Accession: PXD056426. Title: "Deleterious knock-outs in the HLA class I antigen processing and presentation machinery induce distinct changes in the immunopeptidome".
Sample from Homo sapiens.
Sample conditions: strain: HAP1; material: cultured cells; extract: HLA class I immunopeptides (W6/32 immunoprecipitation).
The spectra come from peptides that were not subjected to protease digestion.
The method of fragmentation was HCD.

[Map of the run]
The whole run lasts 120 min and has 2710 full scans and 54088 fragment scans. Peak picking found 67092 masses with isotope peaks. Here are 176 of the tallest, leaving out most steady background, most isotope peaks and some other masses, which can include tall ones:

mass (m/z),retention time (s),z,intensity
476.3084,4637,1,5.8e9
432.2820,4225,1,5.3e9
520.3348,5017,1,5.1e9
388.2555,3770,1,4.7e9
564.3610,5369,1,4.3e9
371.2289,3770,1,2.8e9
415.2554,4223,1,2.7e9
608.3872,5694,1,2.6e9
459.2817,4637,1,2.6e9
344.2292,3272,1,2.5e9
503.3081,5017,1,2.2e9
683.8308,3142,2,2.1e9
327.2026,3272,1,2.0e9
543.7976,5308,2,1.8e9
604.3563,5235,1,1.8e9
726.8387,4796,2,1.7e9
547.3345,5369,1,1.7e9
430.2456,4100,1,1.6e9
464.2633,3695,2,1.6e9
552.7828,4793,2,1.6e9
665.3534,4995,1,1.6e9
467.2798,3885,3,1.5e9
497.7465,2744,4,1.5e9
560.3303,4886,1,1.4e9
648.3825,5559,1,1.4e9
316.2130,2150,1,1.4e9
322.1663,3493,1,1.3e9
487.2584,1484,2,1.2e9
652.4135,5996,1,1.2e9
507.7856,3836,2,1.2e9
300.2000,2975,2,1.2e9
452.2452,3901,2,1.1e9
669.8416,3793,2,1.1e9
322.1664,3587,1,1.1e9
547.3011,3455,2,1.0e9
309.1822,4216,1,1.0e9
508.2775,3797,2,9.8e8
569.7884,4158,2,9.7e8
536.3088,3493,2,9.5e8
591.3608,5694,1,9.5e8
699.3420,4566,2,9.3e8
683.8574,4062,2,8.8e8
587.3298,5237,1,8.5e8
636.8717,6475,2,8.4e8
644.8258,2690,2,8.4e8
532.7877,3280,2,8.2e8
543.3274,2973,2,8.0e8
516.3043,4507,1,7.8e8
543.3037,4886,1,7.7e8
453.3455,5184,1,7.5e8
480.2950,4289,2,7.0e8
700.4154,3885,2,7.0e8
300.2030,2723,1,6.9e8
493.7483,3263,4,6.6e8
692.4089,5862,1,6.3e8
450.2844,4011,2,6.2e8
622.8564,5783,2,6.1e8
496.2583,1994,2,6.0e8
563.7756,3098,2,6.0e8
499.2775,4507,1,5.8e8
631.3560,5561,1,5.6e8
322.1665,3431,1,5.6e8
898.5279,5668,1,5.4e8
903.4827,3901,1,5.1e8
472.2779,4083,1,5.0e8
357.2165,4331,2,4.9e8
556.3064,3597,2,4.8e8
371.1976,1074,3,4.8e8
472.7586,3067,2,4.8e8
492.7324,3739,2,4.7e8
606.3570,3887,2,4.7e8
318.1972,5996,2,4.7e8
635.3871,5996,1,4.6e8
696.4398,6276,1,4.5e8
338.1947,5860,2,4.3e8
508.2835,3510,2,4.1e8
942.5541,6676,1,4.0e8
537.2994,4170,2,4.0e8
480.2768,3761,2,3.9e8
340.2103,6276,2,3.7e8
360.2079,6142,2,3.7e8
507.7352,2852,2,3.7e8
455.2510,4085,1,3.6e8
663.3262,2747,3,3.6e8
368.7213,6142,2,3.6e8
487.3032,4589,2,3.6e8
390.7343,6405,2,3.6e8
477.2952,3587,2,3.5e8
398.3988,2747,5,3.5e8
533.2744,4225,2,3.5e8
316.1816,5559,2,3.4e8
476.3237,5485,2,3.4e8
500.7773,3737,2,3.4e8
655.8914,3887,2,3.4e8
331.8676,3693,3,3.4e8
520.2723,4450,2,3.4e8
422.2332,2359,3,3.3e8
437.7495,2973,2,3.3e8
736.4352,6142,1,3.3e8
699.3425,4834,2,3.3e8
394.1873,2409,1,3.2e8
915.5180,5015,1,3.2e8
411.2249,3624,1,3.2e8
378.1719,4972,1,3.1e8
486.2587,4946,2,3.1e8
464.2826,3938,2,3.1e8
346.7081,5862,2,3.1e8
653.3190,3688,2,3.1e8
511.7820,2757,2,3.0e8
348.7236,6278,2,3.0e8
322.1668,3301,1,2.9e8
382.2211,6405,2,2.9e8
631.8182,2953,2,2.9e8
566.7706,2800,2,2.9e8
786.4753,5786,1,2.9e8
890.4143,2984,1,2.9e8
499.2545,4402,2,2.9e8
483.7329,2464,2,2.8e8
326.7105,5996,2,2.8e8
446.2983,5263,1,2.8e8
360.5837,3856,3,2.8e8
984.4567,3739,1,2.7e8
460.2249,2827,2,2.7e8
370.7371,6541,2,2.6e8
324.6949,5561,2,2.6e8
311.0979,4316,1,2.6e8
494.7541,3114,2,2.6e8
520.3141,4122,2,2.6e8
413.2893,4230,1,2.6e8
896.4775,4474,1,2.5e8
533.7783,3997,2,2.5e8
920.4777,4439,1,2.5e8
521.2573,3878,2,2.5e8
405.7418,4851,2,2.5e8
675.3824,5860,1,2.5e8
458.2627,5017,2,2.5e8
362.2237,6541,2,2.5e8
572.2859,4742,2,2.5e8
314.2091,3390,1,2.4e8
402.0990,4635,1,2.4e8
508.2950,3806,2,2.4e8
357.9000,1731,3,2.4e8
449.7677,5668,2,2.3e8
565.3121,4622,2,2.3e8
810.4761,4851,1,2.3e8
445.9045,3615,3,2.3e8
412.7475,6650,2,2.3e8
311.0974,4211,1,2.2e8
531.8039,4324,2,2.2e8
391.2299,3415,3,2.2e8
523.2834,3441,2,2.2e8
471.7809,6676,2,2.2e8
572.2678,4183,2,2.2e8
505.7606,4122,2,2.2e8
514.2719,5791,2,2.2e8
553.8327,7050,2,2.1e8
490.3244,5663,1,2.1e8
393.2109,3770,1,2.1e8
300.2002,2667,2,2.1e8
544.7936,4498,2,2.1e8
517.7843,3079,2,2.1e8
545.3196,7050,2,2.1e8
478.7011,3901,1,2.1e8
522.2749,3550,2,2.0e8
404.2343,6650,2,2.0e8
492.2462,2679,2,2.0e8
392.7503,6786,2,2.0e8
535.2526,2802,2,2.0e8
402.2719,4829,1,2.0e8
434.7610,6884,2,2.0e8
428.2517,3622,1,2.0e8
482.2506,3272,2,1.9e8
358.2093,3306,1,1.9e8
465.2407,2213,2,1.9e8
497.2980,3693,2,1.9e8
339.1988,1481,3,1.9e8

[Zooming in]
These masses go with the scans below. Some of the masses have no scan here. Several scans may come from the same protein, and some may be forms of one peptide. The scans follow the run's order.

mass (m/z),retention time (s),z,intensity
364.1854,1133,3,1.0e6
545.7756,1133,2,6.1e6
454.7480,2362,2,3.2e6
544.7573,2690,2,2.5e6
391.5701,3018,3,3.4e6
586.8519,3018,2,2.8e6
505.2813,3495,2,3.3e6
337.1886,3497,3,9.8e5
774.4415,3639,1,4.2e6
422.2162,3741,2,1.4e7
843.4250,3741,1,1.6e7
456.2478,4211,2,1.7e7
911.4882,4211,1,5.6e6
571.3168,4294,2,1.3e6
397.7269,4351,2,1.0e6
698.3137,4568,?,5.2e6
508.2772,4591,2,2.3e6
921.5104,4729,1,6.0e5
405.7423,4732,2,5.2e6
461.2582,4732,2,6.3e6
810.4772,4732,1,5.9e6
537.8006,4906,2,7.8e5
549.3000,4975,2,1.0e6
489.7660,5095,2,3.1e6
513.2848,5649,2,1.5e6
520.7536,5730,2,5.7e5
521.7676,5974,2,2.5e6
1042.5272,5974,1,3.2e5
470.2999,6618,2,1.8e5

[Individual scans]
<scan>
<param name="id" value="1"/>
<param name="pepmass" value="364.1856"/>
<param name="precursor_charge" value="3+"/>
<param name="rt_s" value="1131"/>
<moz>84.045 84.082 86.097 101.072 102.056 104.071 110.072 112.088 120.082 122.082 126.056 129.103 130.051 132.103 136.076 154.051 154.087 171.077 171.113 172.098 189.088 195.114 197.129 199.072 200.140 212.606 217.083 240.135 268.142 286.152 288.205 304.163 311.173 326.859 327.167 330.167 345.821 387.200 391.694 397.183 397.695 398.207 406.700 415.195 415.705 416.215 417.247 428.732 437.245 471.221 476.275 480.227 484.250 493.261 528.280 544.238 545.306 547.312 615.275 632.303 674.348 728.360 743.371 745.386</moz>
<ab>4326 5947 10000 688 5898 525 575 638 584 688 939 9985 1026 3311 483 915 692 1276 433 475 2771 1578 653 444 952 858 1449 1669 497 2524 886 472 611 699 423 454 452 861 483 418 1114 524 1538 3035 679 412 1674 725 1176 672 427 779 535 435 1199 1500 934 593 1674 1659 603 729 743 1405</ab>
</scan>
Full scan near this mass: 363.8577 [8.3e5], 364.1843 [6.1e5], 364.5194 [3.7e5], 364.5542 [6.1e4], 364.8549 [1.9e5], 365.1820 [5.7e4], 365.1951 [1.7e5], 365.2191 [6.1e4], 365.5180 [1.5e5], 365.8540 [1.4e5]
Top hit: REEEAKSEL
Certainty: 0.99
Protein: Translation initiation factor eIF2B subunit delta (EIF2B4, Q9UI10)
Labelled peaks: 84.045 [imm(E-H2O)]; 84.082 [imm(K-NH3)]; 86.097 [imm(L/I)]; 102.056 [imm(E)]; 112.088 [imm(R-NH3)]; 132.103 [y1]; 268.142 [b2-H2O]; 286.152 [b2]; 330.167 [y3-H2O]; 387.200 [a3]; 397.183 [b3-H2O]; 406.700 [b7-H2O++]; 415.195 [b3]; 415.705 [b7++]; 416.215 [internal-EAKS]; 471.221 [b8-H2O++]; 476.275 [y4]; 480.227 [b8++]; 544.238 [b4]; 547.312 [y5]; 615.275 [b5]; 743.371 [b6]

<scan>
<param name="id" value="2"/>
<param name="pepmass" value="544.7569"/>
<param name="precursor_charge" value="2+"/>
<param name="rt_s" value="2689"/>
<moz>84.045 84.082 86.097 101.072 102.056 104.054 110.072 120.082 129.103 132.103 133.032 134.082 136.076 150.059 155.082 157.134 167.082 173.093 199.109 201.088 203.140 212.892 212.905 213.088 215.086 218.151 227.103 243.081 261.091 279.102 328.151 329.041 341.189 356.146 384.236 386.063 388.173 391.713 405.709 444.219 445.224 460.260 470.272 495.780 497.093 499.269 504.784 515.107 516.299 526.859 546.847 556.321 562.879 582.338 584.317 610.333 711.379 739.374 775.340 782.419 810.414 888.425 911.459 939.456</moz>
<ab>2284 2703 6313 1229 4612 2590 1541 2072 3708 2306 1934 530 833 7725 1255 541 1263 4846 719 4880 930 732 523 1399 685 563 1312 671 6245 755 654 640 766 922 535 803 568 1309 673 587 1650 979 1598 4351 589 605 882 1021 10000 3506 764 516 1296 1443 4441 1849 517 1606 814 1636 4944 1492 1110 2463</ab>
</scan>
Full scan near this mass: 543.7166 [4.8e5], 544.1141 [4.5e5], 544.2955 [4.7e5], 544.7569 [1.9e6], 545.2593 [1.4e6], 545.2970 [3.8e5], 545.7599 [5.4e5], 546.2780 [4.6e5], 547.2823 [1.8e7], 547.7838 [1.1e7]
Top hit: AELRNPEEM
Certainty: 0.99
Protein: Tubulin-specific chaperone D (TBCD, Q9BTW9)
Labelled peaks: 84.045 [imm(E-H2O)]; 86.097 [imm(L/I)]; 102.056 [imm(E)]; 104.054 [imm(M)]; 150.059 [y1]; 173.093 [a2]; 199.109 [internal-PE-CO]; 201.088 [b2]; 227.103 [internal-PE]; 261.091 [y2-H2O]; 279.102 [y2]; 341.189 [b6++]; 356.146 [internal-PEE]; 384.236 [internal-LRN]; 388.173 [y6++]; 405.709 [b7++]; 470.272 [b4]; 556.321 [a5]; 584.317 [b5]; 775.340 [y6]; 782.419 [a7]; 810.414 [b7]; 888.425 [y7]; 911.459 [a8]; 939.456 [b8]

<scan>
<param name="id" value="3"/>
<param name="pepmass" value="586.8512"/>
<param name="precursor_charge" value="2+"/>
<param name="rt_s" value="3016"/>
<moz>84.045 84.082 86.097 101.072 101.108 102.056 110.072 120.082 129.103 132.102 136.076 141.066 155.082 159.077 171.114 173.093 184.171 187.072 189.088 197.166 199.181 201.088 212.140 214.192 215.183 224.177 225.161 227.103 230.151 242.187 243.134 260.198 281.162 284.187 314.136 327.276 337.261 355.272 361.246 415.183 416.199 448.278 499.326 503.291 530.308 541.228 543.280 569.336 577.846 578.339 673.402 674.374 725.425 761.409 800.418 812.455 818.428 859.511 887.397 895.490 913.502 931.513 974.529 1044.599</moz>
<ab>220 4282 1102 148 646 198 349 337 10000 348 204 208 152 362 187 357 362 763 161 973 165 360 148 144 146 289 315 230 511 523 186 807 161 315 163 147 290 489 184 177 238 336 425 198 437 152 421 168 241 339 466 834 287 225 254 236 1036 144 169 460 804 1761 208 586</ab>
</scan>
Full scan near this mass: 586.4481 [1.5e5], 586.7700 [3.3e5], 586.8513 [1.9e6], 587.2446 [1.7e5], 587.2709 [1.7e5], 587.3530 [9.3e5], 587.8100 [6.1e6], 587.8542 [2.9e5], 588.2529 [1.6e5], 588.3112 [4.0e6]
Top hit: KLLGSPESTKL
Certainty: 0.99
Protein: Man(5)GlcNAc(2)-PP-dolichol translocation protein RFT1 (RFT1, Q96AA3)
Labelled peaks: 84.045 [imm(E-H2O)]; 84.082 [imm(K-NH3)]; 86.097 [imm(L/I)]; 101.108 [a1]; 102.056 [imm(E)]; 132.102 [y1]; 214.192 [a2]; 224.177 [b2-H2O]; 225.161 [b2-NH3]; 242.187 [b2]; 260.198 [y2]; 314.136 [internal-SPE]; 327.276 [a3]; 337.261 [b3-H2O]; 355.272 [b3]; 361.246 [y3]; 415.183 [internal-PEST]; 448.278 [y4]; 499.326 [b5]; 543.280 [internal-PESTK]; 577.846 [p-H2O++]; 578.339 [p-NH3++]; 674.374 [y6]; 725.425 [b7]; 761.409 [y7]; 800.418 [y8-H2O]; 812.455 [b8]; 818.428 [y8]; 895.490 [b9-H2O]; 913.502 [b9]; 931.513 [y9]; 1044.599 [y10]

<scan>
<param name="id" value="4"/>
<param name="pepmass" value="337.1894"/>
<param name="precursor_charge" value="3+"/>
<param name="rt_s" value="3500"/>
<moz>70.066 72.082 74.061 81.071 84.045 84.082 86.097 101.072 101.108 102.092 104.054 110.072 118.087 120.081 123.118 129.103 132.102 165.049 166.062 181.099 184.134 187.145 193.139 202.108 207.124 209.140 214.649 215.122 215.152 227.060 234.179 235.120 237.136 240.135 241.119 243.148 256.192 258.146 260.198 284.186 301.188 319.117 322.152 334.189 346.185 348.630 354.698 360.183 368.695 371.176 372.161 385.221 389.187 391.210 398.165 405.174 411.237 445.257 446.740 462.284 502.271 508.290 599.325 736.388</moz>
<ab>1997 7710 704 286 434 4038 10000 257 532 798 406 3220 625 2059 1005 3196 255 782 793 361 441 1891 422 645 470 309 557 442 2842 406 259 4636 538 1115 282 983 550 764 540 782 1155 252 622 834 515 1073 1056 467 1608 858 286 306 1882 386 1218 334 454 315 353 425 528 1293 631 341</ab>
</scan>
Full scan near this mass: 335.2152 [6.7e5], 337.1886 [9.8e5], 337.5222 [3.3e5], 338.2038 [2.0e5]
Top hit: KEMLPHVGV
Certainty: 0.99
Protein: DNA-directed RNA polymerase II subunit RPB2 (POLR2B, P30876)
Labelled peaks: 70.066 [imm(P)]; 72.082 [imm(V)]; 84.045 [imm(E-H2O)]; 84.082 [imm(K-NH3)]; 86.097 [imm(L/I)]; 101.108 [a1]; 104.054 [imm(M)]; 110.072 [imm(H)]; 118.087 [y1]; 207.124 [internal-PH-CO]; 209.140 [internal-HV-CO]; 235.120 [internal-PH]; 237.136 [internal-HV]; 240.135 [b2-H2O]; 241.119 [b2-NH3]; 258.146 [b2]; 334.189 [internal-PHV]; 360.183 [b6-NH3++]; 368.695 [b6++]; 371.176 [b3-H2O]; 372.161 [b3-NH3]; 389.187 [b3]; 391.210 [internal-PHVG]; 411.237 [y4]; 446.740 [b8++]; 502.271 [b4]; 508.290 [y5]; 599.325 [b5]; 736.388 [b6]

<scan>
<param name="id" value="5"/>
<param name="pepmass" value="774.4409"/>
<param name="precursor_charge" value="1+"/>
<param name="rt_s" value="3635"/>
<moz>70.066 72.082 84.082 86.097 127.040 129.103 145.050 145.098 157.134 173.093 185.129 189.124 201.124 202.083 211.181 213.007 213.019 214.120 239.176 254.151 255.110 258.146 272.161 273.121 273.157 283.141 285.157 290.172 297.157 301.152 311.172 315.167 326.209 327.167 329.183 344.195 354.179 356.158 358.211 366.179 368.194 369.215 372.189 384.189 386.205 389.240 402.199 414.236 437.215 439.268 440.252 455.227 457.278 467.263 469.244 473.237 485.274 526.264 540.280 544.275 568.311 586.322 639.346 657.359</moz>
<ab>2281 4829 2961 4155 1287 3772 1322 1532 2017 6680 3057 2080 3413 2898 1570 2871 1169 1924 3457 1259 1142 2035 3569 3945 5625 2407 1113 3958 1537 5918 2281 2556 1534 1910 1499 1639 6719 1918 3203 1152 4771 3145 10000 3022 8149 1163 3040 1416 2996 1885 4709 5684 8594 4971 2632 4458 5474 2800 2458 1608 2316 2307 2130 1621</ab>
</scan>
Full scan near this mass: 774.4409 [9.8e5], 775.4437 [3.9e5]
Top hit: ALSGGVTAV
Certainty: 0.99
Protein: Man(5)GlcNAc(2)-PP-dolichol translocation protein RFT1 (RFT1, Q96AA3)
Labelled peaks: 72.082 [imm(V)]; 86.097 [imm(L/I)]; 157.134 [a2]; 185.129 [b2]; 189.124 [y2]; 202.083 [internal-SGG]; 214.120 [internal-GGV]; 258.146 [internal-LSG]; 272.161 [b3]; 290.172 [y3]; 301.152 [internal-SGGV]; 311.172 [b4-H2O]; 315.167 [internal-LSGG]; 329.183 [b4]; 358.211 [a5]; 368.194 [b5-H2O]; 386.205 [b5]; 389.240 [y4]; 457.278 [a6]; 467.263 [b6-H2O]; 485.274 [b6]; 568.311 [b7-H2O]; 586.322 [b7]; 639.346 [b8-H2O]; 657.359 [b8]

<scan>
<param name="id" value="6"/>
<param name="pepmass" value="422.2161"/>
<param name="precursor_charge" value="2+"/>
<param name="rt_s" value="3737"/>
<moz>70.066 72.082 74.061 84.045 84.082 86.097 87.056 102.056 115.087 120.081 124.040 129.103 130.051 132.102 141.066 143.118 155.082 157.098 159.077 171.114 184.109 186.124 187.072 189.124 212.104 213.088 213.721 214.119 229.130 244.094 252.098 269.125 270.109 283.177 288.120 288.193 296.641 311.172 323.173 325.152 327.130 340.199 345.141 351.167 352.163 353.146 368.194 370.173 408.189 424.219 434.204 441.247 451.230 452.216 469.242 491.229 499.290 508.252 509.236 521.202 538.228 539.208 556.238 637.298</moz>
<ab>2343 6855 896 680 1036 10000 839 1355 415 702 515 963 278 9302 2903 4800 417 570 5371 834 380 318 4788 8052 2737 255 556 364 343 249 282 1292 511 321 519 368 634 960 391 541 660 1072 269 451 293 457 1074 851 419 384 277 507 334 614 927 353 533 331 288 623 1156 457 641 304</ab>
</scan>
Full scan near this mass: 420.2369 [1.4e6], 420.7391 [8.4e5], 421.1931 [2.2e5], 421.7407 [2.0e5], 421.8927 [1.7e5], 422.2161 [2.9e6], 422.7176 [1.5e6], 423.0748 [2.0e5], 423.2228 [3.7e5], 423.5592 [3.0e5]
Top hit: GETGPNVGL
Certainty: 0.99
Protein: Cyclic AMP-responsive element-binding protein 3-like protein 4 (CREB3L4, Q8TEY5)
Labelled peaks: 70.066 [imm(P)]; 72.082 [imm(V)]; 74.061 [imm(T)]; 84.045 [imm(E-H2O)]; 86.097 [imm(L/I)]; 87.056 [imm(N)]; 102.056 [imm(E)]; 129.103 [internal-VG-CO]; 132.102 [y1]; 155.082 [internal-GP]; 157.098 [internal-VG]; 159.077 [a2]; 171.114 [y2-H2O]; 184.109 [internal-PN-CO]; 186.124 [internal-NV-CO]; 187.072 [b2]; 189.124 [y2]; 212.104 [internal-PN]; 214.119 [internal-NV]; 269.125 [internal-GPN]; 270.109 [b3-H2O]; 288.120 [b3]; 288.193 [y3]; 311.172 [internal-PNV]; 327.130 [b4-H2O]; 345.141 [b4]; 368.194 [internal-GPNV]; 370.173 [internal-TGPN]; 499.290 [y5]; 538.228 [b6-H2O]; 539.208 [b6-NH3]; 556.238 [b6]; 637.298 [b7-H2O]

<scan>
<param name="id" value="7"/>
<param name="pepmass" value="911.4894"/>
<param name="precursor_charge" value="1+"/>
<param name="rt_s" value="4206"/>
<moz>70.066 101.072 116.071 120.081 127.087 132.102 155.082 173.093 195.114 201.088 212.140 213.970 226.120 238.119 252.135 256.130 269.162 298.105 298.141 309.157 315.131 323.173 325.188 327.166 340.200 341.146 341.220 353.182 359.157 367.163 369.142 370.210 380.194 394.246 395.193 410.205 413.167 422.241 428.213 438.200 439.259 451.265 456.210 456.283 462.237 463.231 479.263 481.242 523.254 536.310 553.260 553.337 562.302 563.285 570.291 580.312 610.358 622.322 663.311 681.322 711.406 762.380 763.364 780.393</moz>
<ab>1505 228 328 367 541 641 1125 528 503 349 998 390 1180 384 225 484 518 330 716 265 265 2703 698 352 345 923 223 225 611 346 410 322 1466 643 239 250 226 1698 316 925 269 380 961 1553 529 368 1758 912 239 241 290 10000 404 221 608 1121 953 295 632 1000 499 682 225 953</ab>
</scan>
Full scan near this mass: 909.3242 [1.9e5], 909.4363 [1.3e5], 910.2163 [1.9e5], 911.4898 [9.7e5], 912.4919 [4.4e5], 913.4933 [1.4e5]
Top hit: AETGPPQVL
Certainty: 0.99
Protein: Proline-rich transmembrane protein 2 (PRRT2, Q7Z6L0)
Labelled peaks: 70.066 [imm(P)]; 101.072 [imm(Q)]; 127.087 [internal-GP-CO]; 132.102 [y1]; 155.082 [internal-GP]; 173.093 [a2]; 195.114 [internal-PP]; 201.088 [b2]; 226.120 [internal-PQ]; 238.119 [internal-TGP-H2O]; 252.135 [internal-GPP]; 256.130 [internal-TGP]; 323.173 [internal-PPQ]; 325.188 [internal-PQV]; 341.146 [b4-H2O]; 341.220 [y3-H2O]; 353.182 [internal-TGPP]; 359.157 [b4]; 380.194 [internal-GPPQ]; 422.241 [internal-PPQV]; 428.213 [a5]; 438.200 [b5-H2O]; 439.259 [y4-NH3]; 456.210 [b5]; 456.283 [y4]; 536.310 [y5-NH3]; 553.260 [b6]; 553.337 [y5]; 610.358 [y6]; 663.311 [b7-H2O]; 681.322 [b7]; 711.406 [y7]; 762.380 [b8-H2O]; 763.364 [b8-NH3]; 780.393 [b8]

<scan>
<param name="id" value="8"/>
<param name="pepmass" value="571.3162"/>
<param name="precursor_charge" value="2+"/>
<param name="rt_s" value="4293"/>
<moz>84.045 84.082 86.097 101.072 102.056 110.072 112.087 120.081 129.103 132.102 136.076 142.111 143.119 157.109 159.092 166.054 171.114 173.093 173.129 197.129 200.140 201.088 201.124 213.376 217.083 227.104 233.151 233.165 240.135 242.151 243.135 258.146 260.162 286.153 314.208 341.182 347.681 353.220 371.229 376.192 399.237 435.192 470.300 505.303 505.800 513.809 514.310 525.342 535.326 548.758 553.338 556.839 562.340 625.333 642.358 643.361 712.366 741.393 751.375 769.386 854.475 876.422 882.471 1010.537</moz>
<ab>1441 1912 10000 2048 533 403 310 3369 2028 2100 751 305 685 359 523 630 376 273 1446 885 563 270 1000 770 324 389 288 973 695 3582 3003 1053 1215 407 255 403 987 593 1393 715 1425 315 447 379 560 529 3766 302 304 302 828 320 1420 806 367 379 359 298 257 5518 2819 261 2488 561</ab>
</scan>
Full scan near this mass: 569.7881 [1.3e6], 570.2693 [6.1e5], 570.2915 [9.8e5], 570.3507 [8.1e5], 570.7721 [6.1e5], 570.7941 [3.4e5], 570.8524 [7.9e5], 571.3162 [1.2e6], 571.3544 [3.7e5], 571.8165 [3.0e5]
Top hit: RELPESGIQL
Certainty: 0.99
Protein: Translation initiation factor eIF2B subunit delta (EIF2B4, Q9UI10)
Labelled peaks: 84.045 [imm(E-H2O)]; 86.097 [imm(L/I)]; 101.072 [imm(Q)]; 102.056 [imm(E)]; 112.087 [imm(R-NH3)]; 132.102 [y1]; 143.119 [internal-GI-CO]; 171.114 [internal-GI]; 217.083 [internal-ES]; 227.104 [internal-PE]; 240.135 [internal-SGI-H2O]; 242.151 [y2-H2O]; 243.135 [y2-NH3]; 258.146 [internal-SGI]; 260.162 [y2]; 286.153 [b2]; 347.681 [b6-H2O++]; 376.192 [b7-H2O++]; 399.237 [b3]; 625.333 [b5]; 712.366 [b6]; 741.393 [a7]; 751.375 [b7-H2O]; 769.386 [b7]; 854.475 [a8]; 882.471 [b8]; 1010.537 [b9]

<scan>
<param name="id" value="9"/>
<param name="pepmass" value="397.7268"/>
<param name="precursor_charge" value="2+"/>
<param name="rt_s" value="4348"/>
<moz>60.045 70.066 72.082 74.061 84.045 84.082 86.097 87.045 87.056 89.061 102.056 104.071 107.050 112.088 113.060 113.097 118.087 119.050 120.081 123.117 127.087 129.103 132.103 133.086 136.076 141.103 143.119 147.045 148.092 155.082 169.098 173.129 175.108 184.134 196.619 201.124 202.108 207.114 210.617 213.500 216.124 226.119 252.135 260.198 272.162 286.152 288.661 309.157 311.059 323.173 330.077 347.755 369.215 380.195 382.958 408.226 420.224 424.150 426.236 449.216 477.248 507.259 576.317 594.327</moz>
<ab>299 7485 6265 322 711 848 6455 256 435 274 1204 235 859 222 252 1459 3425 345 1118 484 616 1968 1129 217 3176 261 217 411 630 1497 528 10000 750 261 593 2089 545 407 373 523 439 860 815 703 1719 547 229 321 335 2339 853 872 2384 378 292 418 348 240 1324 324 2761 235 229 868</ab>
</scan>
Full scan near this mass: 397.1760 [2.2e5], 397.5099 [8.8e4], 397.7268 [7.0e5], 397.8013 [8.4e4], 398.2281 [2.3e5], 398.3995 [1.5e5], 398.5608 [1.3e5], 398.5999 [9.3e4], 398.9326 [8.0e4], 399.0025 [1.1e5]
Top hit: TVGPAPPGV
Certainty: 0.80
Alternative assignments: SLPAGPPGV - 0.10
The evidence is split between these peptides.
Labelled peaks (first sequence): 70.066 [imm(P)]; 72.082 [imm(V)]; 74.061 [a1]; 118.087 [y1]; 127.087 [internal-GP-CO]; 141.103 [internal-PA-CO]; 155.082 [internal-GP]; 169.098 [internal-PA]; 173.129 [a2]; 175.108 [y2]; 201.124 [b2]; 226.119 [internal-GPA]; 252.135 [internal-PPG]; 272.162 [y3]; 323.173 [internal-GPAP]; 369.215 [y4]; 408.226 [b5-H2O]; 420.224 [internal-PAPPG]; 426.236 [b5]; 594.327 [y7]

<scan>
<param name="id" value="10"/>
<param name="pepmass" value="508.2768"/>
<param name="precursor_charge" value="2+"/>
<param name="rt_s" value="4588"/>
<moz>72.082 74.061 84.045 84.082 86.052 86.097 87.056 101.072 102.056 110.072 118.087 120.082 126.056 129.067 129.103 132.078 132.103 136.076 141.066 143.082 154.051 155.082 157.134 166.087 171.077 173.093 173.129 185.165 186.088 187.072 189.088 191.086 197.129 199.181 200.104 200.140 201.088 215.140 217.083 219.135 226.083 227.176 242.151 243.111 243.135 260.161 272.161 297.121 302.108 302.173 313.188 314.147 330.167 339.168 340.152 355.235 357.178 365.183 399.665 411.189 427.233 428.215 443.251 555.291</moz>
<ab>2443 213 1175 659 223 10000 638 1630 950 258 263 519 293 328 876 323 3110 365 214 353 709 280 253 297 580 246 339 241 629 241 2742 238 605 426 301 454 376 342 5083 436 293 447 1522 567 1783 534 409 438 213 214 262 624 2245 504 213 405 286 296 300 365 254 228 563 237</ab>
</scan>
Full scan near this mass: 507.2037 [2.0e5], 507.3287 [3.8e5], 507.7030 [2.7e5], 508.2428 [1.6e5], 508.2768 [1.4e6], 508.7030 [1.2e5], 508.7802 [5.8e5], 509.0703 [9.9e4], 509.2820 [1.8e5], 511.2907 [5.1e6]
Top hit: SEILQANQL
Certainty: 0.99
Protein: TBC1 domain family member 23 (TBC1D23, Q9NUY8)
Labelled peaks: 84.045 [imm(E-H2O)]; 86.097 [imm(L/I)]; 87.056 [imm(N)]; 101.072 [imm(Q)]; 102.056 [imm(E)]; 132.103 [y1]; 186.088 [internal-AN]; 189.088 [a2]; 199.181 [internal-IL-CO]; 200.104 [internal-QA]; 217.083 [b2]; 227.176 [internal-IL]; 242.151 [y2-H2O]; 243.111 [internal-NQ]; 243.135 [y2-NH3]; 260.161 [y2]; 302.173 [a3]; 313.188 [internal-LQA]; 314.147 [internal-QAN]; 330.167 [b3]; 355.235 [internal-ILQ]; 357.178 [y3-NH3]; 427.233 [y4-H2O]; 428.215 [y4-NH3]; 443.251 [b4]

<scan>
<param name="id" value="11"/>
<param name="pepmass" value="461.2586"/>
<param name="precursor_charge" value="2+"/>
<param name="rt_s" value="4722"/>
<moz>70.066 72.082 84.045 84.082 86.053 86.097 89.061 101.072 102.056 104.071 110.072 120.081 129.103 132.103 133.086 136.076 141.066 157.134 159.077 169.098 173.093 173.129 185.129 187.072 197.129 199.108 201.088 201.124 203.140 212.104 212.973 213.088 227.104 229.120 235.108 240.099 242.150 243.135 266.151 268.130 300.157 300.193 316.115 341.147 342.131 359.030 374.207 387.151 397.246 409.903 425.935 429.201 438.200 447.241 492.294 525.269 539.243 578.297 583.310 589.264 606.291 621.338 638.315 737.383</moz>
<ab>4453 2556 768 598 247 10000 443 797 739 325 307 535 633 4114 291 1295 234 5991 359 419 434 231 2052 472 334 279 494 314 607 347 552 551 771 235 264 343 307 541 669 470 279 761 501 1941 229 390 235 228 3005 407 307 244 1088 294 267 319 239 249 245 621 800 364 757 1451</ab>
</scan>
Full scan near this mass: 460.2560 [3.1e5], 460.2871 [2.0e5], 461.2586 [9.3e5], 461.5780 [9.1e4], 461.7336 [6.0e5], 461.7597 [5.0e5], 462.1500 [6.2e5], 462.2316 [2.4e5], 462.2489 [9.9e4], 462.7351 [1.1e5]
Top hit: ALPENPPAI
Certainty: 0.98
Protein: ATP synthase peripheral stalk subunit d, mitochondrial (ATP5PD, O75947)
Labelled peaks: 70.066 [imm(P)]; 84.045 [imm(E-H2O)]; 86.097 [imm(L/I)]; 102.056 [imm(E)]; 132.103 [y1]; 157.134 [a2]; 169.098 [internal-PA]; 185.129 [b2]; 199.108 [internal-PE-CO]; 203.140 [y2]; 212.104 [internal-NP]; 227.104 [internal-PE]; 266.151 [internal-PPA]; 300.193 [y3]; 341.147 [internal-PEN]; 397.246 [y4]; 438.200 [internal-PENP]; 525.269 [b5]; 606.291 [internal-PENPPA]; 737.383 [y7]

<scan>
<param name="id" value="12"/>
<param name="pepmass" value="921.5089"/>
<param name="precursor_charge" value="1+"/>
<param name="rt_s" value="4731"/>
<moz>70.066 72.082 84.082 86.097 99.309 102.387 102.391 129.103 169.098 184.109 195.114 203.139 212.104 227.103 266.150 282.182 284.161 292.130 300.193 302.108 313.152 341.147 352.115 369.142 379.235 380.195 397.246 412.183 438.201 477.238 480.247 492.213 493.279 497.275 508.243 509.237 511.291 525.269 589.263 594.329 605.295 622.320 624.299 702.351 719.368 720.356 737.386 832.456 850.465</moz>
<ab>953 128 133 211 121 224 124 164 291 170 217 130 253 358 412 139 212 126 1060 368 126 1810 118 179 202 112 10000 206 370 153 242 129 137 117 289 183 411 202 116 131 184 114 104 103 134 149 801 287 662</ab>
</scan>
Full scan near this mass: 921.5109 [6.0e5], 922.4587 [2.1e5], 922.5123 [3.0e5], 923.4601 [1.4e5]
The same neutral mass as scan 11, at another charge and at about the same time. Recurring here: that scan's b5, y2, y3, y4 and y7.
Top hit: ALPENPPAI
Certainty: 0.99
Protein: ATP synthase peripheral stalk subunit d, mitochondrial (ATP5PD, O75947)
Labelled peaks: 70.066 [imm(P)]; 86.097 [imm(L/I)]; 169.098 [internal-PA]; 184.109 [internal-NP-CO]; 195.114 [internal-PP]; 203.139 [y2]; 212.104 [internal-NP]; 227.103 [internal-PE]; 266.150 [internal-PPA]; 282.182 [b3]; 300.193 [y3]; 341.147 [internal-PEN]; 379.235 [y4-H2O]; 380.195 [internal-NPPA]; 397.246 [y4]; 438.201 [internal-PENP]; 497.275 [a5]; 508.243 [b5-NH3]; 511.291 [y5]; 525.269 [b5]; 594.329 [a6]; 605.295 [b6-NH3]; 622.320 [b6]; 702.351 [b7-NH3]; 719.368 [b7]; 720.356 [y7-NH3]; 737.386 [y7]; 832.456 [y8-H2O]; 850.465 [y8]

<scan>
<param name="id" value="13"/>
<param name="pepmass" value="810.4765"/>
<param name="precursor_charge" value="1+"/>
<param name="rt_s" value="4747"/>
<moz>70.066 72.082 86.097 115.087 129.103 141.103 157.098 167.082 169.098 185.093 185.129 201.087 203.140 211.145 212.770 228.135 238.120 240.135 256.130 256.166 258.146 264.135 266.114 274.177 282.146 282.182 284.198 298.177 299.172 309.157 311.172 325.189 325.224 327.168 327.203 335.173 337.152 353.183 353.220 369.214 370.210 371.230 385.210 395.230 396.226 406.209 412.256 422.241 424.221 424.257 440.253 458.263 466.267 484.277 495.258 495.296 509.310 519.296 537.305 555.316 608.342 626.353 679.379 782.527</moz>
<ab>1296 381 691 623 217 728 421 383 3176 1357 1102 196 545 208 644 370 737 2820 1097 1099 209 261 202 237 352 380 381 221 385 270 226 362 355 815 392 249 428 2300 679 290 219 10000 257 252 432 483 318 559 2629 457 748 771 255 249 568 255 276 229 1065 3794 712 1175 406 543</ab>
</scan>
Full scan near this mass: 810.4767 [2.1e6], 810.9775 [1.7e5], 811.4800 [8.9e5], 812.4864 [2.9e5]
Top hit: PAALSPAAL
Certainty: 0.85
Alternative assignments: PSLAAPALA - 0.15
The evidence is split between these peptides.
Protein: Protein FAM193A (FAM193A, P78312)
Labelled peaks (first sequence): 70.066 [imm(P)]; 86.097 [imm(L/I)]; 141.103 [a2]; 157.098 [internal-SP-CO]; 167.082 [internal-SP-H2O]; 169.098 [b2]; 185.093 [internal-SP]; 185.129 [y2-H2O]; 203.140 [y2]; 238.120 [internal-SPA-H2O]; 240.135 [b3]; 256.130 [internal-SPA]; 256.166 [y3-H2O]; 274.177 [y3]; 298.177 [internal-LSP]; 325.224 [a4]; 327.168 [internal-SPAA]; 353.220 [b4]; 369.214 [internal-ALSP]; 371.230 [y4]; 412.256 [a5]; 422.241 [b5-H2O]; 440.253 [b5]; 458.263 [y5]; 509.310 [a6]; 519.296 [b6-H2O]; 537.305 [b6]; 608.342 [b7]; 679.379 [b8]

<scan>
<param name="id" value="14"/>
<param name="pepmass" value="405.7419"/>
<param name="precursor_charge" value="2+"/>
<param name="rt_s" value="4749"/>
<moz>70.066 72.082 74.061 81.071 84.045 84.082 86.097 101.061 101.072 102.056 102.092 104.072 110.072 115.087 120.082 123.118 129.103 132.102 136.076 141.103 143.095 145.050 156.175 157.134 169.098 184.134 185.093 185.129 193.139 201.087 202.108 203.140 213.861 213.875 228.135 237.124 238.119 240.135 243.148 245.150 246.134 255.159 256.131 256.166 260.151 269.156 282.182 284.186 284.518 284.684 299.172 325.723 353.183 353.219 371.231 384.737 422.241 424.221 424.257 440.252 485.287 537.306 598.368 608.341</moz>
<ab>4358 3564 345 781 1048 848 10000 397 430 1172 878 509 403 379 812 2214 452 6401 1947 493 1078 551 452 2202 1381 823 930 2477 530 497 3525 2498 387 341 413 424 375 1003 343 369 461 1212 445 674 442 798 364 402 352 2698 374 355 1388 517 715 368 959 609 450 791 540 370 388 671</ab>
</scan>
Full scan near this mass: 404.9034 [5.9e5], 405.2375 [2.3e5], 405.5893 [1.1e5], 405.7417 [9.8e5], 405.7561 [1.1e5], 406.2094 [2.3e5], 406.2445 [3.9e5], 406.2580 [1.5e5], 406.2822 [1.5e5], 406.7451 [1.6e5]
Same neutral mass as scan 13, at another charge and at about the same time. Recurring here: scan 13's b2, b3, b4, b5, b6, b7, y2 and y4.
Top hit: PAALSPAAL
Certainty: 0.99
Protein: Protein FAM193A (FAM193A, P78312)
Labelled peaks: 70.066 [imm(P)]; 86.097 [imm(L/I)]; 132.102 [y1]; 141.103 [a2]; 169.098 [b2]; 185.093 [internal-SP]; 185.129 [y2-H2O]; 203.140 [y2]; 238.119 [internal-SPA-H2O]; 240.135 [b3]; 256.131 [internal-SPA]; 256.166 [y3-H2O]; 353.219 [b4]; 371.231 [y4]; 422.241 [b5-H2O]; 440.252 [b5]; 537.306 [b6]; 608.341 [b7]

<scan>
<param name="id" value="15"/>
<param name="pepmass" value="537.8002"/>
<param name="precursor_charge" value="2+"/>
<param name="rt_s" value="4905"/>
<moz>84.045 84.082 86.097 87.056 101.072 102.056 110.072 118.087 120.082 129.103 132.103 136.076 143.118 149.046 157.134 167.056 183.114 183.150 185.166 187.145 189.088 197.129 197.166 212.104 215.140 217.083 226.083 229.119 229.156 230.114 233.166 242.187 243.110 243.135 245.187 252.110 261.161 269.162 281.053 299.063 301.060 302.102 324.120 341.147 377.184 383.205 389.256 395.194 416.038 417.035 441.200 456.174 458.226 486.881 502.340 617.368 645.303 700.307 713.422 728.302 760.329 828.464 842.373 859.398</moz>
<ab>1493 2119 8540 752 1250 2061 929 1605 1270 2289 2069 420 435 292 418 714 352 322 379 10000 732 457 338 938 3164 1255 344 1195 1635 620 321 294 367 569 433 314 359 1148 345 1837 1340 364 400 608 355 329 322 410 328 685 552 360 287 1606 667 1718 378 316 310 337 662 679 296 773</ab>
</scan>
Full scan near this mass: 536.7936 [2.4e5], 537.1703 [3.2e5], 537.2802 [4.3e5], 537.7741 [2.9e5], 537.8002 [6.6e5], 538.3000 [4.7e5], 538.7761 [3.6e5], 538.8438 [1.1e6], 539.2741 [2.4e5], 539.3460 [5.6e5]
Top hit: KLFIDPNEV
Certainty: 0.99
Protein: Cyclic AMP-responsive element-binding protein 3-like protein 4 (CREB3L4, Q8TEY5)
Labelled peaks: 84.045 [imm(E-H2O)]; 84.082 [imm(K-NH3)]; 86.097 [imm(L/I)]; 87.056 [imm(N)]; 102.056 [imm(E)]; 118.087 [y1]; 120.082 [imm(F)]; 229.119 [y2-H2O]; 242.187 [b2]; 341.147 [internal-PNE]; 389.256 [b3]; 441.200 [y4-NH3]; 456.174 [internal-DPNE]; 458.226 [y4]; 502.340 [b4]; 617.368 [b5]; 828.464 [b7]

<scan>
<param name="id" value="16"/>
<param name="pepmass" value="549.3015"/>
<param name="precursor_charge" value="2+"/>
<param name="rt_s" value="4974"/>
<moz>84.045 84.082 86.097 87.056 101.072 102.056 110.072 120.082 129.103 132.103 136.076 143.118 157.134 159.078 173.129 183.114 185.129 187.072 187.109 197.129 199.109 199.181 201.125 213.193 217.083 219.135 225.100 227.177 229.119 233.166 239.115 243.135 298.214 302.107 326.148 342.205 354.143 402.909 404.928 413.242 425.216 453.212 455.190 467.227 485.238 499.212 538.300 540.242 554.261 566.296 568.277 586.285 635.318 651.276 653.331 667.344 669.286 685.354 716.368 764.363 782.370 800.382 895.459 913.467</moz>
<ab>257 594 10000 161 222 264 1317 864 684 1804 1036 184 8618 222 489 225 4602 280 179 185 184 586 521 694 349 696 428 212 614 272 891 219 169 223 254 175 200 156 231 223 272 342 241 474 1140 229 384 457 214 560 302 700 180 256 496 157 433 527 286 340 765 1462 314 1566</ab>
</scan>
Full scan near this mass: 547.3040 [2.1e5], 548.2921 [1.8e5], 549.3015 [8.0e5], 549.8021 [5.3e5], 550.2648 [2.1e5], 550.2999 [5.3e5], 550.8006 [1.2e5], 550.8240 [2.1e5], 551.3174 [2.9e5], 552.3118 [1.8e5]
Top hit: ALLDVTHSEL
Certainty: 0.95
Protein: Laminin subunit alpha-5 (LAMA5, O15230)
Labelled peaks: 84.045 [imm(E-H2O)]; 86.097 [imm(L/I)]; 102.056 [imm(E)]; 110.072 [imm(H)]; 132.103 [y1]; 157.134 [a2]; 173.129 [internal-VT-CO]; 183.114 [internal-VT-H2O]; 185.129 [b2]; 199.181 [internal-LL-CO]; 201.125 [internal-VT]; 217.083 [internal-SE]; 225.100 [internal-HS]; 227.177 [internal-LL]; 229.119 [internal-LD]; 239.115 [internal-TH]; 243.135 [y2-H2O]; 298.214 [b3]; 326.148 [internal-THS]; 342.205 [internal-LLD]; 354.143 [internal-HSE]; 413.242 [b4]; 425.216 [internal-VTHS]; 453.212 [internal-DVTH]; 455.190 [internal-THSE]; 467.227 [y4-H2O]; 485.238 [y4]; 568.277 [y5-H2O]; 586.285 [y5]; 667.344 [y6-H2O]; 685.354 [y6]; 782.370 [y7-H2O]; 800.382 [y7]; 895.459 [y8-H2O]; 913.467 [y8]

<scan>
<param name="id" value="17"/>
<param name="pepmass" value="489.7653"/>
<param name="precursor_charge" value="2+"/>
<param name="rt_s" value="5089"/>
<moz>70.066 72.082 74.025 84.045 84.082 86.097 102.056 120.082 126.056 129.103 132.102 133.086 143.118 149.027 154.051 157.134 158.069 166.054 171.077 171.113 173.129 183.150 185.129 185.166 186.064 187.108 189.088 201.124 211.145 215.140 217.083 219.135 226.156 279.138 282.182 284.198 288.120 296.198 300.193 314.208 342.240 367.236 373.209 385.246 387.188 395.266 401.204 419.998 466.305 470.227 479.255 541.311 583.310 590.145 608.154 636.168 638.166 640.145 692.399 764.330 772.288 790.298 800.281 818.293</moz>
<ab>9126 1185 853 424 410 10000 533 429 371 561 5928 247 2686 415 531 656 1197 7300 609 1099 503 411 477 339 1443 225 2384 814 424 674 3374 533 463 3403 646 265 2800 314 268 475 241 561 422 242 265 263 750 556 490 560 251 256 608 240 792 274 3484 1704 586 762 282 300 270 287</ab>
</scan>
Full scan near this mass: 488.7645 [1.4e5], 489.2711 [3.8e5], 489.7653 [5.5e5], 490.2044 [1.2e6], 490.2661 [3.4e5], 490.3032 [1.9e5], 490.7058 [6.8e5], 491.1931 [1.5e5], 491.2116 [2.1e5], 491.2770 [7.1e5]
Top hit: SEAIVTVIM(+15.99)
Certainty: 0.99
Protein: Transmembrane protein 69 (TMEM69, Q5SWH9)
Labelled peaks: 72.082 [imm(V)]; 84.045 [imm(E-H2O)]; 86.097 [imm(L/I)]; 102.056 [imm(E)]; 157.134 [internal-AI-CO]; 166.054 [y1]; 173.129 [internal-VT-CO]; 185.129 [internal-AI]; 189.088 [a2]; 201.124 [internal-VT]; 215.140 [y2-CH4SO]; 217.083 [b2]; 279.138 [y2]; 282.182 [internal-VTV-H2O]; 284.198 [internal-AIV]; 288.120 [b3]; 300.193 [internal-VTV]; 314.208 [y3-CH4SO]; 373.209 [a4]; 385.246 [internal-AIVT]; 401.204 [b4]; 479.255 [y4]; 583.310 [b6-H2O]

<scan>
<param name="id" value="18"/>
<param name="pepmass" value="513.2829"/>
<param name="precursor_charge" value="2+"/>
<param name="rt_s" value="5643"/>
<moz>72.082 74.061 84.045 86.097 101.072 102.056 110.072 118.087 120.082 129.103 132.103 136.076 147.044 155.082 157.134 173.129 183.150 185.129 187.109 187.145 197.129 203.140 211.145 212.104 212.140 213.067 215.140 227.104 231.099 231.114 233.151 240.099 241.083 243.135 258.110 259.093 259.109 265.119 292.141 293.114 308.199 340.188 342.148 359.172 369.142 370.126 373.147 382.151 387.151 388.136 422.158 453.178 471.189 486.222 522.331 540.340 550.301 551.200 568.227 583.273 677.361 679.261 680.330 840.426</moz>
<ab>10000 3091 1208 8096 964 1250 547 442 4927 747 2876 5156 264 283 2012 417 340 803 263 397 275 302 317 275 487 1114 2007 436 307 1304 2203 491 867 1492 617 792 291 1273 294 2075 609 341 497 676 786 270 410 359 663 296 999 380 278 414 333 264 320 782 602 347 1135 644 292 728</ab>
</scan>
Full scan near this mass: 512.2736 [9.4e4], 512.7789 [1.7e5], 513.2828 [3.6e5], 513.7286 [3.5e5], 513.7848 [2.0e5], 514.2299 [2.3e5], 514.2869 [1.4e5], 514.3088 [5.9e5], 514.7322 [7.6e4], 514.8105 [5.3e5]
Top hit: LEEGGPPLTL
Certainty: 0.99
Protein: Folylpolyglutamate synthase, mitochondrial (FPGS, Q05932)
Labelled peaks: 74.061 [imm(T)]; 84.045 [imm(E-H2O)]; 86.097 [imm(L/I)]; 102.056 [imm(E)]; 132.103 [y1]; 212.104 [internal-GGP]; 215.140 [a2]; 233.151 [y2]; 243.135 [b2]; 308.199 [internal-PPL]; 486.222 [b5]; 522.331 [y5-H2O]; 540.340 [y5]; 583.273 [b6]; 680.330 [b7]

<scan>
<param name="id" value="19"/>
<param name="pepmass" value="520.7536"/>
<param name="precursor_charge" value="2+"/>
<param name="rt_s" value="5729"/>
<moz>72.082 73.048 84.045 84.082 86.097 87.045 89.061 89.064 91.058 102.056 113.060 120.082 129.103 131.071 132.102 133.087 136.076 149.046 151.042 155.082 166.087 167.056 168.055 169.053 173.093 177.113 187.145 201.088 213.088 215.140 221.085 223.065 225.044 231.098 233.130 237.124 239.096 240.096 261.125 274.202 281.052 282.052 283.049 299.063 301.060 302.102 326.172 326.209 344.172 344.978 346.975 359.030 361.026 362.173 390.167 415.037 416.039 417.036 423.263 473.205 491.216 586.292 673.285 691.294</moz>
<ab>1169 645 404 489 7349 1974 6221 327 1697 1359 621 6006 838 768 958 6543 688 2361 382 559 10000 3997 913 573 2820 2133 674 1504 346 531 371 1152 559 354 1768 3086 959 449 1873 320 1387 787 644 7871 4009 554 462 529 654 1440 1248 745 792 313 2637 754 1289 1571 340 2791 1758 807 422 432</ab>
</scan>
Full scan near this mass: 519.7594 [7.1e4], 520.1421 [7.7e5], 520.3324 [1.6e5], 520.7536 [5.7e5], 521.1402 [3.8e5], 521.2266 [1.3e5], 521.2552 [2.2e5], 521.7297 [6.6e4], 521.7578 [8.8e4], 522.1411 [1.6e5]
Top hit: AEPYETIAF
Certainty: 0.50
Protein: Splicing factor 3A subunit 2 (SF3A2, Q15428), if the peptide is right
Labelled peaks: 84.045 [imm(E-H2O)]; 86.097 [imm(L/I)]; 102.056 [imm(E)]; 120.082 [imm(F)]; 136.076 [imm(Y)]; 166.087 [y1]; 173.093 [a2]; 201.088 [b2]; 237.124 [y2]; 390.167 [internal-EPY]; 491.216 [internal-PYET]; 673.285 [b6-H2O]; 691.294 [b6]

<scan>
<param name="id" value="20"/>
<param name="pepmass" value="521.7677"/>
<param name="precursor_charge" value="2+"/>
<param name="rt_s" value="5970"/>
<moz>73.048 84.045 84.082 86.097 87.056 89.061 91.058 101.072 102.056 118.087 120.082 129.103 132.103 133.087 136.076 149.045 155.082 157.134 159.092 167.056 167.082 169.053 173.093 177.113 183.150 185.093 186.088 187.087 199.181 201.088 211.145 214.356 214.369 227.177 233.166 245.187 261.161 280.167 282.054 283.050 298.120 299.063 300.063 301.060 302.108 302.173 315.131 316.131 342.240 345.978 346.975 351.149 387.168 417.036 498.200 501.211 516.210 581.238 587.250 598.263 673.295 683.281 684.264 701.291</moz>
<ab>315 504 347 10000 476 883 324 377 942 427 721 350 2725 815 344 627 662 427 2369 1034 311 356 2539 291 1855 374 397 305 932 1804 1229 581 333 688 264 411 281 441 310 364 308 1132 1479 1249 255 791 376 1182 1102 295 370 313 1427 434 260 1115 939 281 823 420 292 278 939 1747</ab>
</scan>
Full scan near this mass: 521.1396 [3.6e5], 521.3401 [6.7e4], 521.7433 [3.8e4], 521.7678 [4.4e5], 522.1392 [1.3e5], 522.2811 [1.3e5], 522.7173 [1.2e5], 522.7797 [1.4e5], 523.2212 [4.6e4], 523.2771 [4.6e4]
Top hit: AEWEANPLI
Certainty: 0.99
Protein: RPA-interacting protein (RPAIN, Q86UA6)
Labelled peaks: 84.045 [imm(E-H2O)]; 86.097 [imm(L/I)]; 87.056 [imm(N)]; 102.056 [imm(E)]; 132.103 [y1]; 159.092 [imm(W)]; 173.093 [a2]; 183.150 [internal-PL-CO]; 186.088 [internal-AN]; 201.088 [b2]; 211.145 [internal-PL]; 227.177 [y2-H2O]; 245.187 [y2]; 298.120 [internal-EW-H2O]; 315.131 [internal-EAN]; 316.131 [internal-EW]; 342.240 [y3]; 387.168 [b3]; 498.200 [b4-H2O]; 501.211 [internal-WEAN]; 516.210 [b4]; 587.250 [b5]; 673.295 [a6]; 683.281 [b6-H2O]; 684.264 [b6-NH3]; 701.291 [b6]

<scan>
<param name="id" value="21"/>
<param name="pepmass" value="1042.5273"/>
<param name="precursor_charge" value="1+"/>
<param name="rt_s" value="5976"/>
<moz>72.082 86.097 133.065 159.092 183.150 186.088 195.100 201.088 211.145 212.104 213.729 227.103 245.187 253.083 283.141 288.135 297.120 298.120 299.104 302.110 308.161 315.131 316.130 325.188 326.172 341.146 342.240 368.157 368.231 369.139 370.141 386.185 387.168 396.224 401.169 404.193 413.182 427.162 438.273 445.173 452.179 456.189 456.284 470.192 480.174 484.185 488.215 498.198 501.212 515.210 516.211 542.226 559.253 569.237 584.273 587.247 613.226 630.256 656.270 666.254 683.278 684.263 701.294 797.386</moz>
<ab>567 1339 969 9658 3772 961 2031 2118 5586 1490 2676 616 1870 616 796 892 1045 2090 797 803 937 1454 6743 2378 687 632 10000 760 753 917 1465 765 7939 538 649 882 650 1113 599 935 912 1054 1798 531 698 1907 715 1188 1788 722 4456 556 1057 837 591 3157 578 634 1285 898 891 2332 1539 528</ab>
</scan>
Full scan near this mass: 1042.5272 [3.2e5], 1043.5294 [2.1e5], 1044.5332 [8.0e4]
The same neutral mass as scan 20, in a different charge state and at about the same time. Recurring here: scan 20's b2, b3, b4, b5, b6, y2 and y3.
Top hit: AEWEANPLI
Certainty: 0.99
Protein: RPA-interacting protein (RPAIN, Q86UA6)
Labelled peaks: 86.097 [imm(L/I)]; 159.092 [imm(W)]; 183.150 [internal-PL-CO]; 186.088 [internal-AN]; 201.088 [b2]; 211.145 [internal-PL]; 212.104 [internal-NP]; 245.187 [y2]; 283.141 [internal-ANP]; 288.135 [internal-EW-CO]; 297.120 [internal-EAN-H2O]; 298.120 [internal-EW-H2O]; 315.131 [internal-EAN]; 316.130 [internal-EW]; 325.188 [internal-NPL]; 342.240 [y3]; 387.168 [b3]; 396.224 [internal-ANPL]; 427.162 [internal-EWE-H2O]; 438.273 [y4-H2O]; 445.173 [internal-EWE]; 456.284 [y4]; 488.215 [a4]; 498.198 [b4-H2O]; 501.212 [internal-WEAN]; 516.211 [b4]; 559.253 [a5]; 569.237 [b5-H2O]; 587.247 [b5]; 683.278 [b6-H2O]; 684.263 [b6-NH3]; 701.294 [b6]

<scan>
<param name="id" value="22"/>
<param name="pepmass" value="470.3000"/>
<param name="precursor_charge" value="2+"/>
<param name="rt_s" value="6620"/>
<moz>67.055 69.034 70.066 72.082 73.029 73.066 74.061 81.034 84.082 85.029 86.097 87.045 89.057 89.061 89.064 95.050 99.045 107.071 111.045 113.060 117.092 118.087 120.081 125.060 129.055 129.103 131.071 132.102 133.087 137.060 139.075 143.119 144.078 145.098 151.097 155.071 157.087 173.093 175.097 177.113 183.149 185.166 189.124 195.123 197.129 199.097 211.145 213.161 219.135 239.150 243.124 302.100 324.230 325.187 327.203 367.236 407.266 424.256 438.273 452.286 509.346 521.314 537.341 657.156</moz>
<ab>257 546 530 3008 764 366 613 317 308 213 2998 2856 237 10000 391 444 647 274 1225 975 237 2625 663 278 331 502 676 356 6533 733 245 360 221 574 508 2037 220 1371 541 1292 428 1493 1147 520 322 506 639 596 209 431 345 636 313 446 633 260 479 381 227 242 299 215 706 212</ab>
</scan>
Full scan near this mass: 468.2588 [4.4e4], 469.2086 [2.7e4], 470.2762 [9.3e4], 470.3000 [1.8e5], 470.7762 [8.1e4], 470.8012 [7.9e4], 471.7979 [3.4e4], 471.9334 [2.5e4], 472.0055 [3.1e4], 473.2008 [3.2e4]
Top hit: VLNPLITAV
Certainty: 0.90
Protein: Protein FAM114A2 (FAM114A2, Q9NRY5)
Labelled peaks: 70.066 [imm(P)]; 72.082 [imm(V)]; 74.061 [imm(T)]; 86.097 [imm(L/I)]; 118.087 [y1]; 185.166 [a2]; 189.124 [y2]; 213.161 [b2]; 324.230 [internal-PLI]; 325.187 [internal-LNP]; 327.203 [b3]; 424.256 [b4]; 438.273 [internal-LNPL]; 509.346 [a5]; 537.341 [b5]

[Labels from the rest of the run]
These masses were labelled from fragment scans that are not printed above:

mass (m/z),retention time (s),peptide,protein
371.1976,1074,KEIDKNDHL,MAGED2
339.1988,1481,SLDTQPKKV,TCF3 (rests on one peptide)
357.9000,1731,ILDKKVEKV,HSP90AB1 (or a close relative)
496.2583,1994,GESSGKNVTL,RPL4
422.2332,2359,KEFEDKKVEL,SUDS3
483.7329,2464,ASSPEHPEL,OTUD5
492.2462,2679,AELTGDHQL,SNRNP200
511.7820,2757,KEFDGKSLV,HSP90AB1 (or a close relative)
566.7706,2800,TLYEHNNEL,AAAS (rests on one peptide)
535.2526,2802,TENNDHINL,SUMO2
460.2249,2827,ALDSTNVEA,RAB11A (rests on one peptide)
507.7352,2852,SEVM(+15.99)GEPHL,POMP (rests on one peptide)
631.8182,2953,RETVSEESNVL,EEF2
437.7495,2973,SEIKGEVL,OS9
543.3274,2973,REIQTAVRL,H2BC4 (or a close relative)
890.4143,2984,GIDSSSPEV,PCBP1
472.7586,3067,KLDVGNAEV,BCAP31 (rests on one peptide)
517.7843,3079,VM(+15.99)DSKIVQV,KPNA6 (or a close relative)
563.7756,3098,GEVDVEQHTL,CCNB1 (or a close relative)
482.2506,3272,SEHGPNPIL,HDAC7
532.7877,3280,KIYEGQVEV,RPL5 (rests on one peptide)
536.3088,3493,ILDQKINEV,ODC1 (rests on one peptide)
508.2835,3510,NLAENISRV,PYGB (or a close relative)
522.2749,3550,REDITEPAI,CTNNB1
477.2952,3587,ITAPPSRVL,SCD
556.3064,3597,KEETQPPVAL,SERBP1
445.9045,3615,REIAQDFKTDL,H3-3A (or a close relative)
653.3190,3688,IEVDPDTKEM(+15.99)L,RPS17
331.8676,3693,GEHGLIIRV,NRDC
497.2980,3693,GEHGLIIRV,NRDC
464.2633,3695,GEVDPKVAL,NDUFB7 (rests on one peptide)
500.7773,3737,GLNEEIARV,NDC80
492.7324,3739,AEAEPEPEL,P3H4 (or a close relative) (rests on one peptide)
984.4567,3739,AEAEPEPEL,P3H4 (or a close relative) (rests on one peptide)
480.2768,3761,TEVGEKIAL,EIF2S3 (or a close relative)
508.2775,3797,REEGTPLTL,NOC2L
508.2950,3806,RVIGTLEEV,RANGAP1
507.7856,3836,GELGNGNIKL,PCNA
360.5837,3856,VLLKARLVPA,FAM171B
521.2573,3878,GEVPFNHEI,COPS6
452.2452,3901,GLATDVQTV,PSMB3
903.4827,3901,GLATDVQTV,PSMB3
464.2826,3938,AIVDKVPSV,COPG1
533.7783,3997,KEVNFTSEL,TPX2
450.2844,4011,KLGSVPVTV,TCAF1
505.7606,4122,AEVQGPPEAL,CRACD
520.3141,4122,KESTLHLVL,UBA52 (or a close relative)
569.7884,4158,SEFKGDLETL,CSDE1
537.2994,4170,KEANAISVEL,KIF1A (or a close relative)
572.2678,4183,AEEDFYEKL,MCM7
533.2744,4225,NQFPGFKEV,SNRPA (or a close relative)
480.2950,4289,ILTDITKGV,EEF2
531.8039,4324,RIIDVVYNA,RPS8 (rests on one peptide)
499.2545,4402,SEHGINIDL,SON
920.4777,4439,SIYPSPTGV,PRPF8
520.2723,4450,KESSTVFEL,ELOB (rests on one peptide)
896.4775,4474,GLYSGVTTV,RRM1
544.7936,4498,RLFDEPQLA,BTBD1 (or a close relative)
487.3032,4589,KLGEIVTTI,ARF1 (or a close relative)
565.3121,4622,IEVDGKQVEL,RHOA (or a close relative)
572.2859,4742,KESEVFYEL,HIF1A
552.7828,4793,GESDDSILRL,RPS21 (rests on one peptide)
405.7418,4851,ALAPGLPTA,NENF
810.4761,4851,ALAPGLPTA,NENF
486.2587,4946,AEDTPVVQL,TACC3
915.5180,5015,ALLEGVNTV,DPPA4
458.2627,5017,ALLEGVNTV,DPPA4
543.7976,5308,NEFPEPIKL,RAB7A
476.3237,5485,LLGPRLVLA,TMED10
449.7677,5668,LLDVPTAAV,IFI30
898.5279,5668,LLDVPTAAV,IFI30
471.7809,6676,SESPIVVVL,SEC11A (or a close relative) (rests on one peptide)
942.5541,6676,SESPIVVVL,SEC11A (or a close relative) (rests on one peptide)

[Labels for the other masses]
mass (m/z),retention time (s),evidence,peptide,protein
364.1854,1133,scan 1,REEEAKSEL,EIF2B4
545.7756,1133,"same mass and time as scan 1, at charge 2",REEEAKSEL,EIF2B4
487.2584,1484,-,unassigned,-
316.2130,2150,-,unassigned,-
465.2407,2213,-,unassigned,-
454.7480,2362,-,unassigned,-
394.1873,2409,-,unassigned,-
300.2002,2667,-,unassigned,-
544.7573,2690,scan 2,AELRNPEEM,TBCD
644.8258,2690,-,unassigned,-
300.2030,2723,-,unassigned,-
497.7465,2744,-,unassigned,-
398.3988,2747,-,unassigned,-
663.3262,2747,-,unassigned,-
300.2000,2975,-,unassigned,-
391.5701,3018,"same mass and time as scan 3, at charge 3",KLLGSPESTKL,RFT1
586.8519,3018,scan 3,KLLGSPESTKL,RFT1
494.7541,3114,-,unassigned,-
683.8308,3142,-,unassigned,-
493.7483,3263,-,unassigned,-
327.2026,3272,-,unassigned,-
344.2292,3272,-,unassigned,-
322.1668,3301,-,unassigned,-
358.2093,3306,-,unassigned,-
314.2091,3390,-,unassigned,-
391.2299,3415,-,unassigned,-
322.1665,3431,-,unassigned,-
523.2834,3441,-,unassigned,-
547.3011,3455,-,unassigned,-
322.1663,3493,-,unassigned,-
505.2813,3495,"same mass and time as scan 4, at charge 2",KEMLPHVGV,POLR2B
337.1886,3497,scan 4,KEMLPHVGV,POLR2B
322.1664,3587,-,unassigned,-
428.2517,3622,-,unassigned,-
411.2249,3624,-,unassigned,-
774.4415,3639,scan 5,ALSGGVTAV,RFT1
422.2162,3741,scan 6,GETGPNVGL,CREB3L4
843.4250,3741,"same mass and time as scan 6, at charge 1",GETGPNVGL,CREB3L4
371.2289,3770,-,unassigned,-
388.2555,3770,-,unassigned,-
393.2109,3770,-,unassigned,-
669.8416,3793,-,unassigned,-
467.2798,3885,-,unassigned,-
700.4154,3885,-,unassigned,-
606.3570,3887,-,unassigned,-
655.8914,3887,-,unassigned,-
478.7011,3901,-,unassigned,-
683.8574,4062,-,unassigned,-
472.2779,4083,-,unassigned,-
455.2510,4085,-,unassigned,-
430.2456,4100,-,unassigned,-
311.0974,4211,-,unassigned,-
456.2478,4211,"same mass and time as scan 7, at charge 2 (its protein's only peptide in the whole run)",AETGPPQVL,PRRT2 (rests on one peptide)
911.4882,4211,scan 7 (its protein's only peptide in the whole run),AETGPPQVL,PRRT2 (rests on one peptide)
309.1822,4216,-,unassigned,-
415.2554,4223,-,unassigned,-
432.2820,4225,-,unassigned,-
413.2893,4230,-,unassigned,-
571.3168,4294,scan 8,RELPESGIQL,EIF2B4
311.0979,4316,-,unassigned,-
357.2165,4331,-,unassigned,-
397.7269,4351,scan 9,TVGPAPPGV (uncertain),-
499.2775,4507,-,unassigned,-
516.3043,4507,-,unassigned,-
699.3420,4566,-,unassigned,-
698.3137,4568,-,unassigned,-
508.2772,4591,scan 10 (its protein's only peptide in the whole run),SEILQANQL,TBC1D23 (rests on one peptide)
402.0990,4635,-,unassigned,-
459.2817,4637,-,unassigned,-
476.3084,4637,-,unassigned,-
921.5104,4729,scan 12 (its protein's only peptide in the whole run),ALPENPPAI,ATP5PD (rests on one peptide)
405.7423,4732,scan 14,PAALSPAAL,FAM193A
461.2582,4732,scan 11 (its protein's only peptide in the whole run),ALPENPPAI,ATP5PD (rests on one peptide)
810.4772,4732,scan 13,PAALSPAAL,FAM193A
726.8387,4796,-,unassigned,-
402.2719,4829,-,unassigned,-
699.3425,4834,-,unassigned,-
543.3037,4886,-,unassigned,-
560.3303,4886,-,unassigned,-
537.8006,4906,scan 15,KLFIDPNEV,CREB3L4
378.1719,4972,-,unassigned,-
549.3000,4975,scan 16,ALLDVTHSEL,LAMA5
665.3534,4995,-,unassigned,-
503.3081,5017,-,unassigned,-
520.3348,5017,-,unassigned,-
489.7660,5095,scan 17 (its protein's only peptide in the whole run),SEAIVTVIM(+15.99),TMEM69 (rests on one peptide)
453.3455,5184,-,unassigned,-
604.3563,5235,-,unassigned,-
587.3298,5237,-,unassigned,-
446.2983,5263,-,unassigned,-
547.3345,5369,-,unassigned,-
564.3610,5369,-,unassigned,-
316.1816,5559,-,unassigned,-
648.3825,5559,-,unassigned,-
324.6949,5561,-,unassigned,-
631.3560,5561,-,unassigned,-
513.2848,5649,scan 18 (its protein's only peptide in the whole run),LEEGGPPLTL,FPGS (rests on one peptide)
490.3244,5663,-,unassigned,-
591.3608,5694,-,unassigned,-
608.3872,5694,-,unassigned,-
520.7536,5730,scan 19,AEPYETIAF (uncertain),"SF3A2, if the peptide is right"
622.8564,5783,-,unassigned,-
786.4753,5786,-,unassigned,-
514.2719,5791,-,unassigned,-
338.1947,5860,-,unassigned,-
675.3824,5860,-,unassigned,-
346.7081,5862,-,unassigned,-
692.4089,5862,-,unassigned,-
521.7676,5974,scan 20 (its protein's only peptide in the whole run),AEWEANPLI,RPAIN (rests on one peptide)
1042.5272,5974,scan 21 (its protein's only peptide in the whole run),AEWEANPLI,RPAIN (rests on one peptide)
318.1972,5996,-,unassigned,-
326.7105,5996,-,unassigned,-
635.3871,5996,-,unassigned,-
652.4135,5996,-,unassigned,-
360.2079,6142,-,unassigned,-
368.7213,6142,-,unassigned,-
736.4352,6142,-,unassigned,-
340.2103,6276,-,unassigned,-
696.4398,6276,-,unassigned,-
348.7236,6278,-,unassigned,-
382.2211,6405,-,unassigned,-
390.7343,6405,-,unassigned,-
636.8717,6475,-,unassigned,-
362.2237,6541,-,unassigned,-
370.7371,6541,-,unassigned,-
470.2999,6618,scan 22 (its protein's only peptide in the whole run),VLNPLITAV,FAM114A2 (rests on one peptide)
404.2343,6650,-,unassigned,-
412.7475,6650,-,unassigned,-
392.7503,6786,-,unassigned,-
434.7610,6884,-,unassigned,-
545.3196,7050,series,"probably a PEG-type polymer or detergent, in a series with steps of C2H4O",-
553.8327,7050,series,"probably a PEG-type polymer or detergent, in a series with steps of C2H4O",-

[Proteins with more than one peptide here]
- Scans 1 and 8: 2 peptides of Translation initiation factor eIF2B subunit delta (EIF2B4, Q9UI10). These scans cover residues 75-84 and 292-300 of its 523 residues.
- Scans 3 and 5: 2 peptides of Man(5)GlcNAc(2)-PP-dolichol translocation protein RFT1 (RFT1, Q96AA3). These scans cover residues 203-213 and 476-484 of its 541 residues.
- Scans 6 and 15: 2 peptides of Cyclic AMP-responsive element-binding protein 3-like protein 4 (CREB3L4, Q8TEY5). These scans cover residues 70-78 and 127-135 of its 395 residues.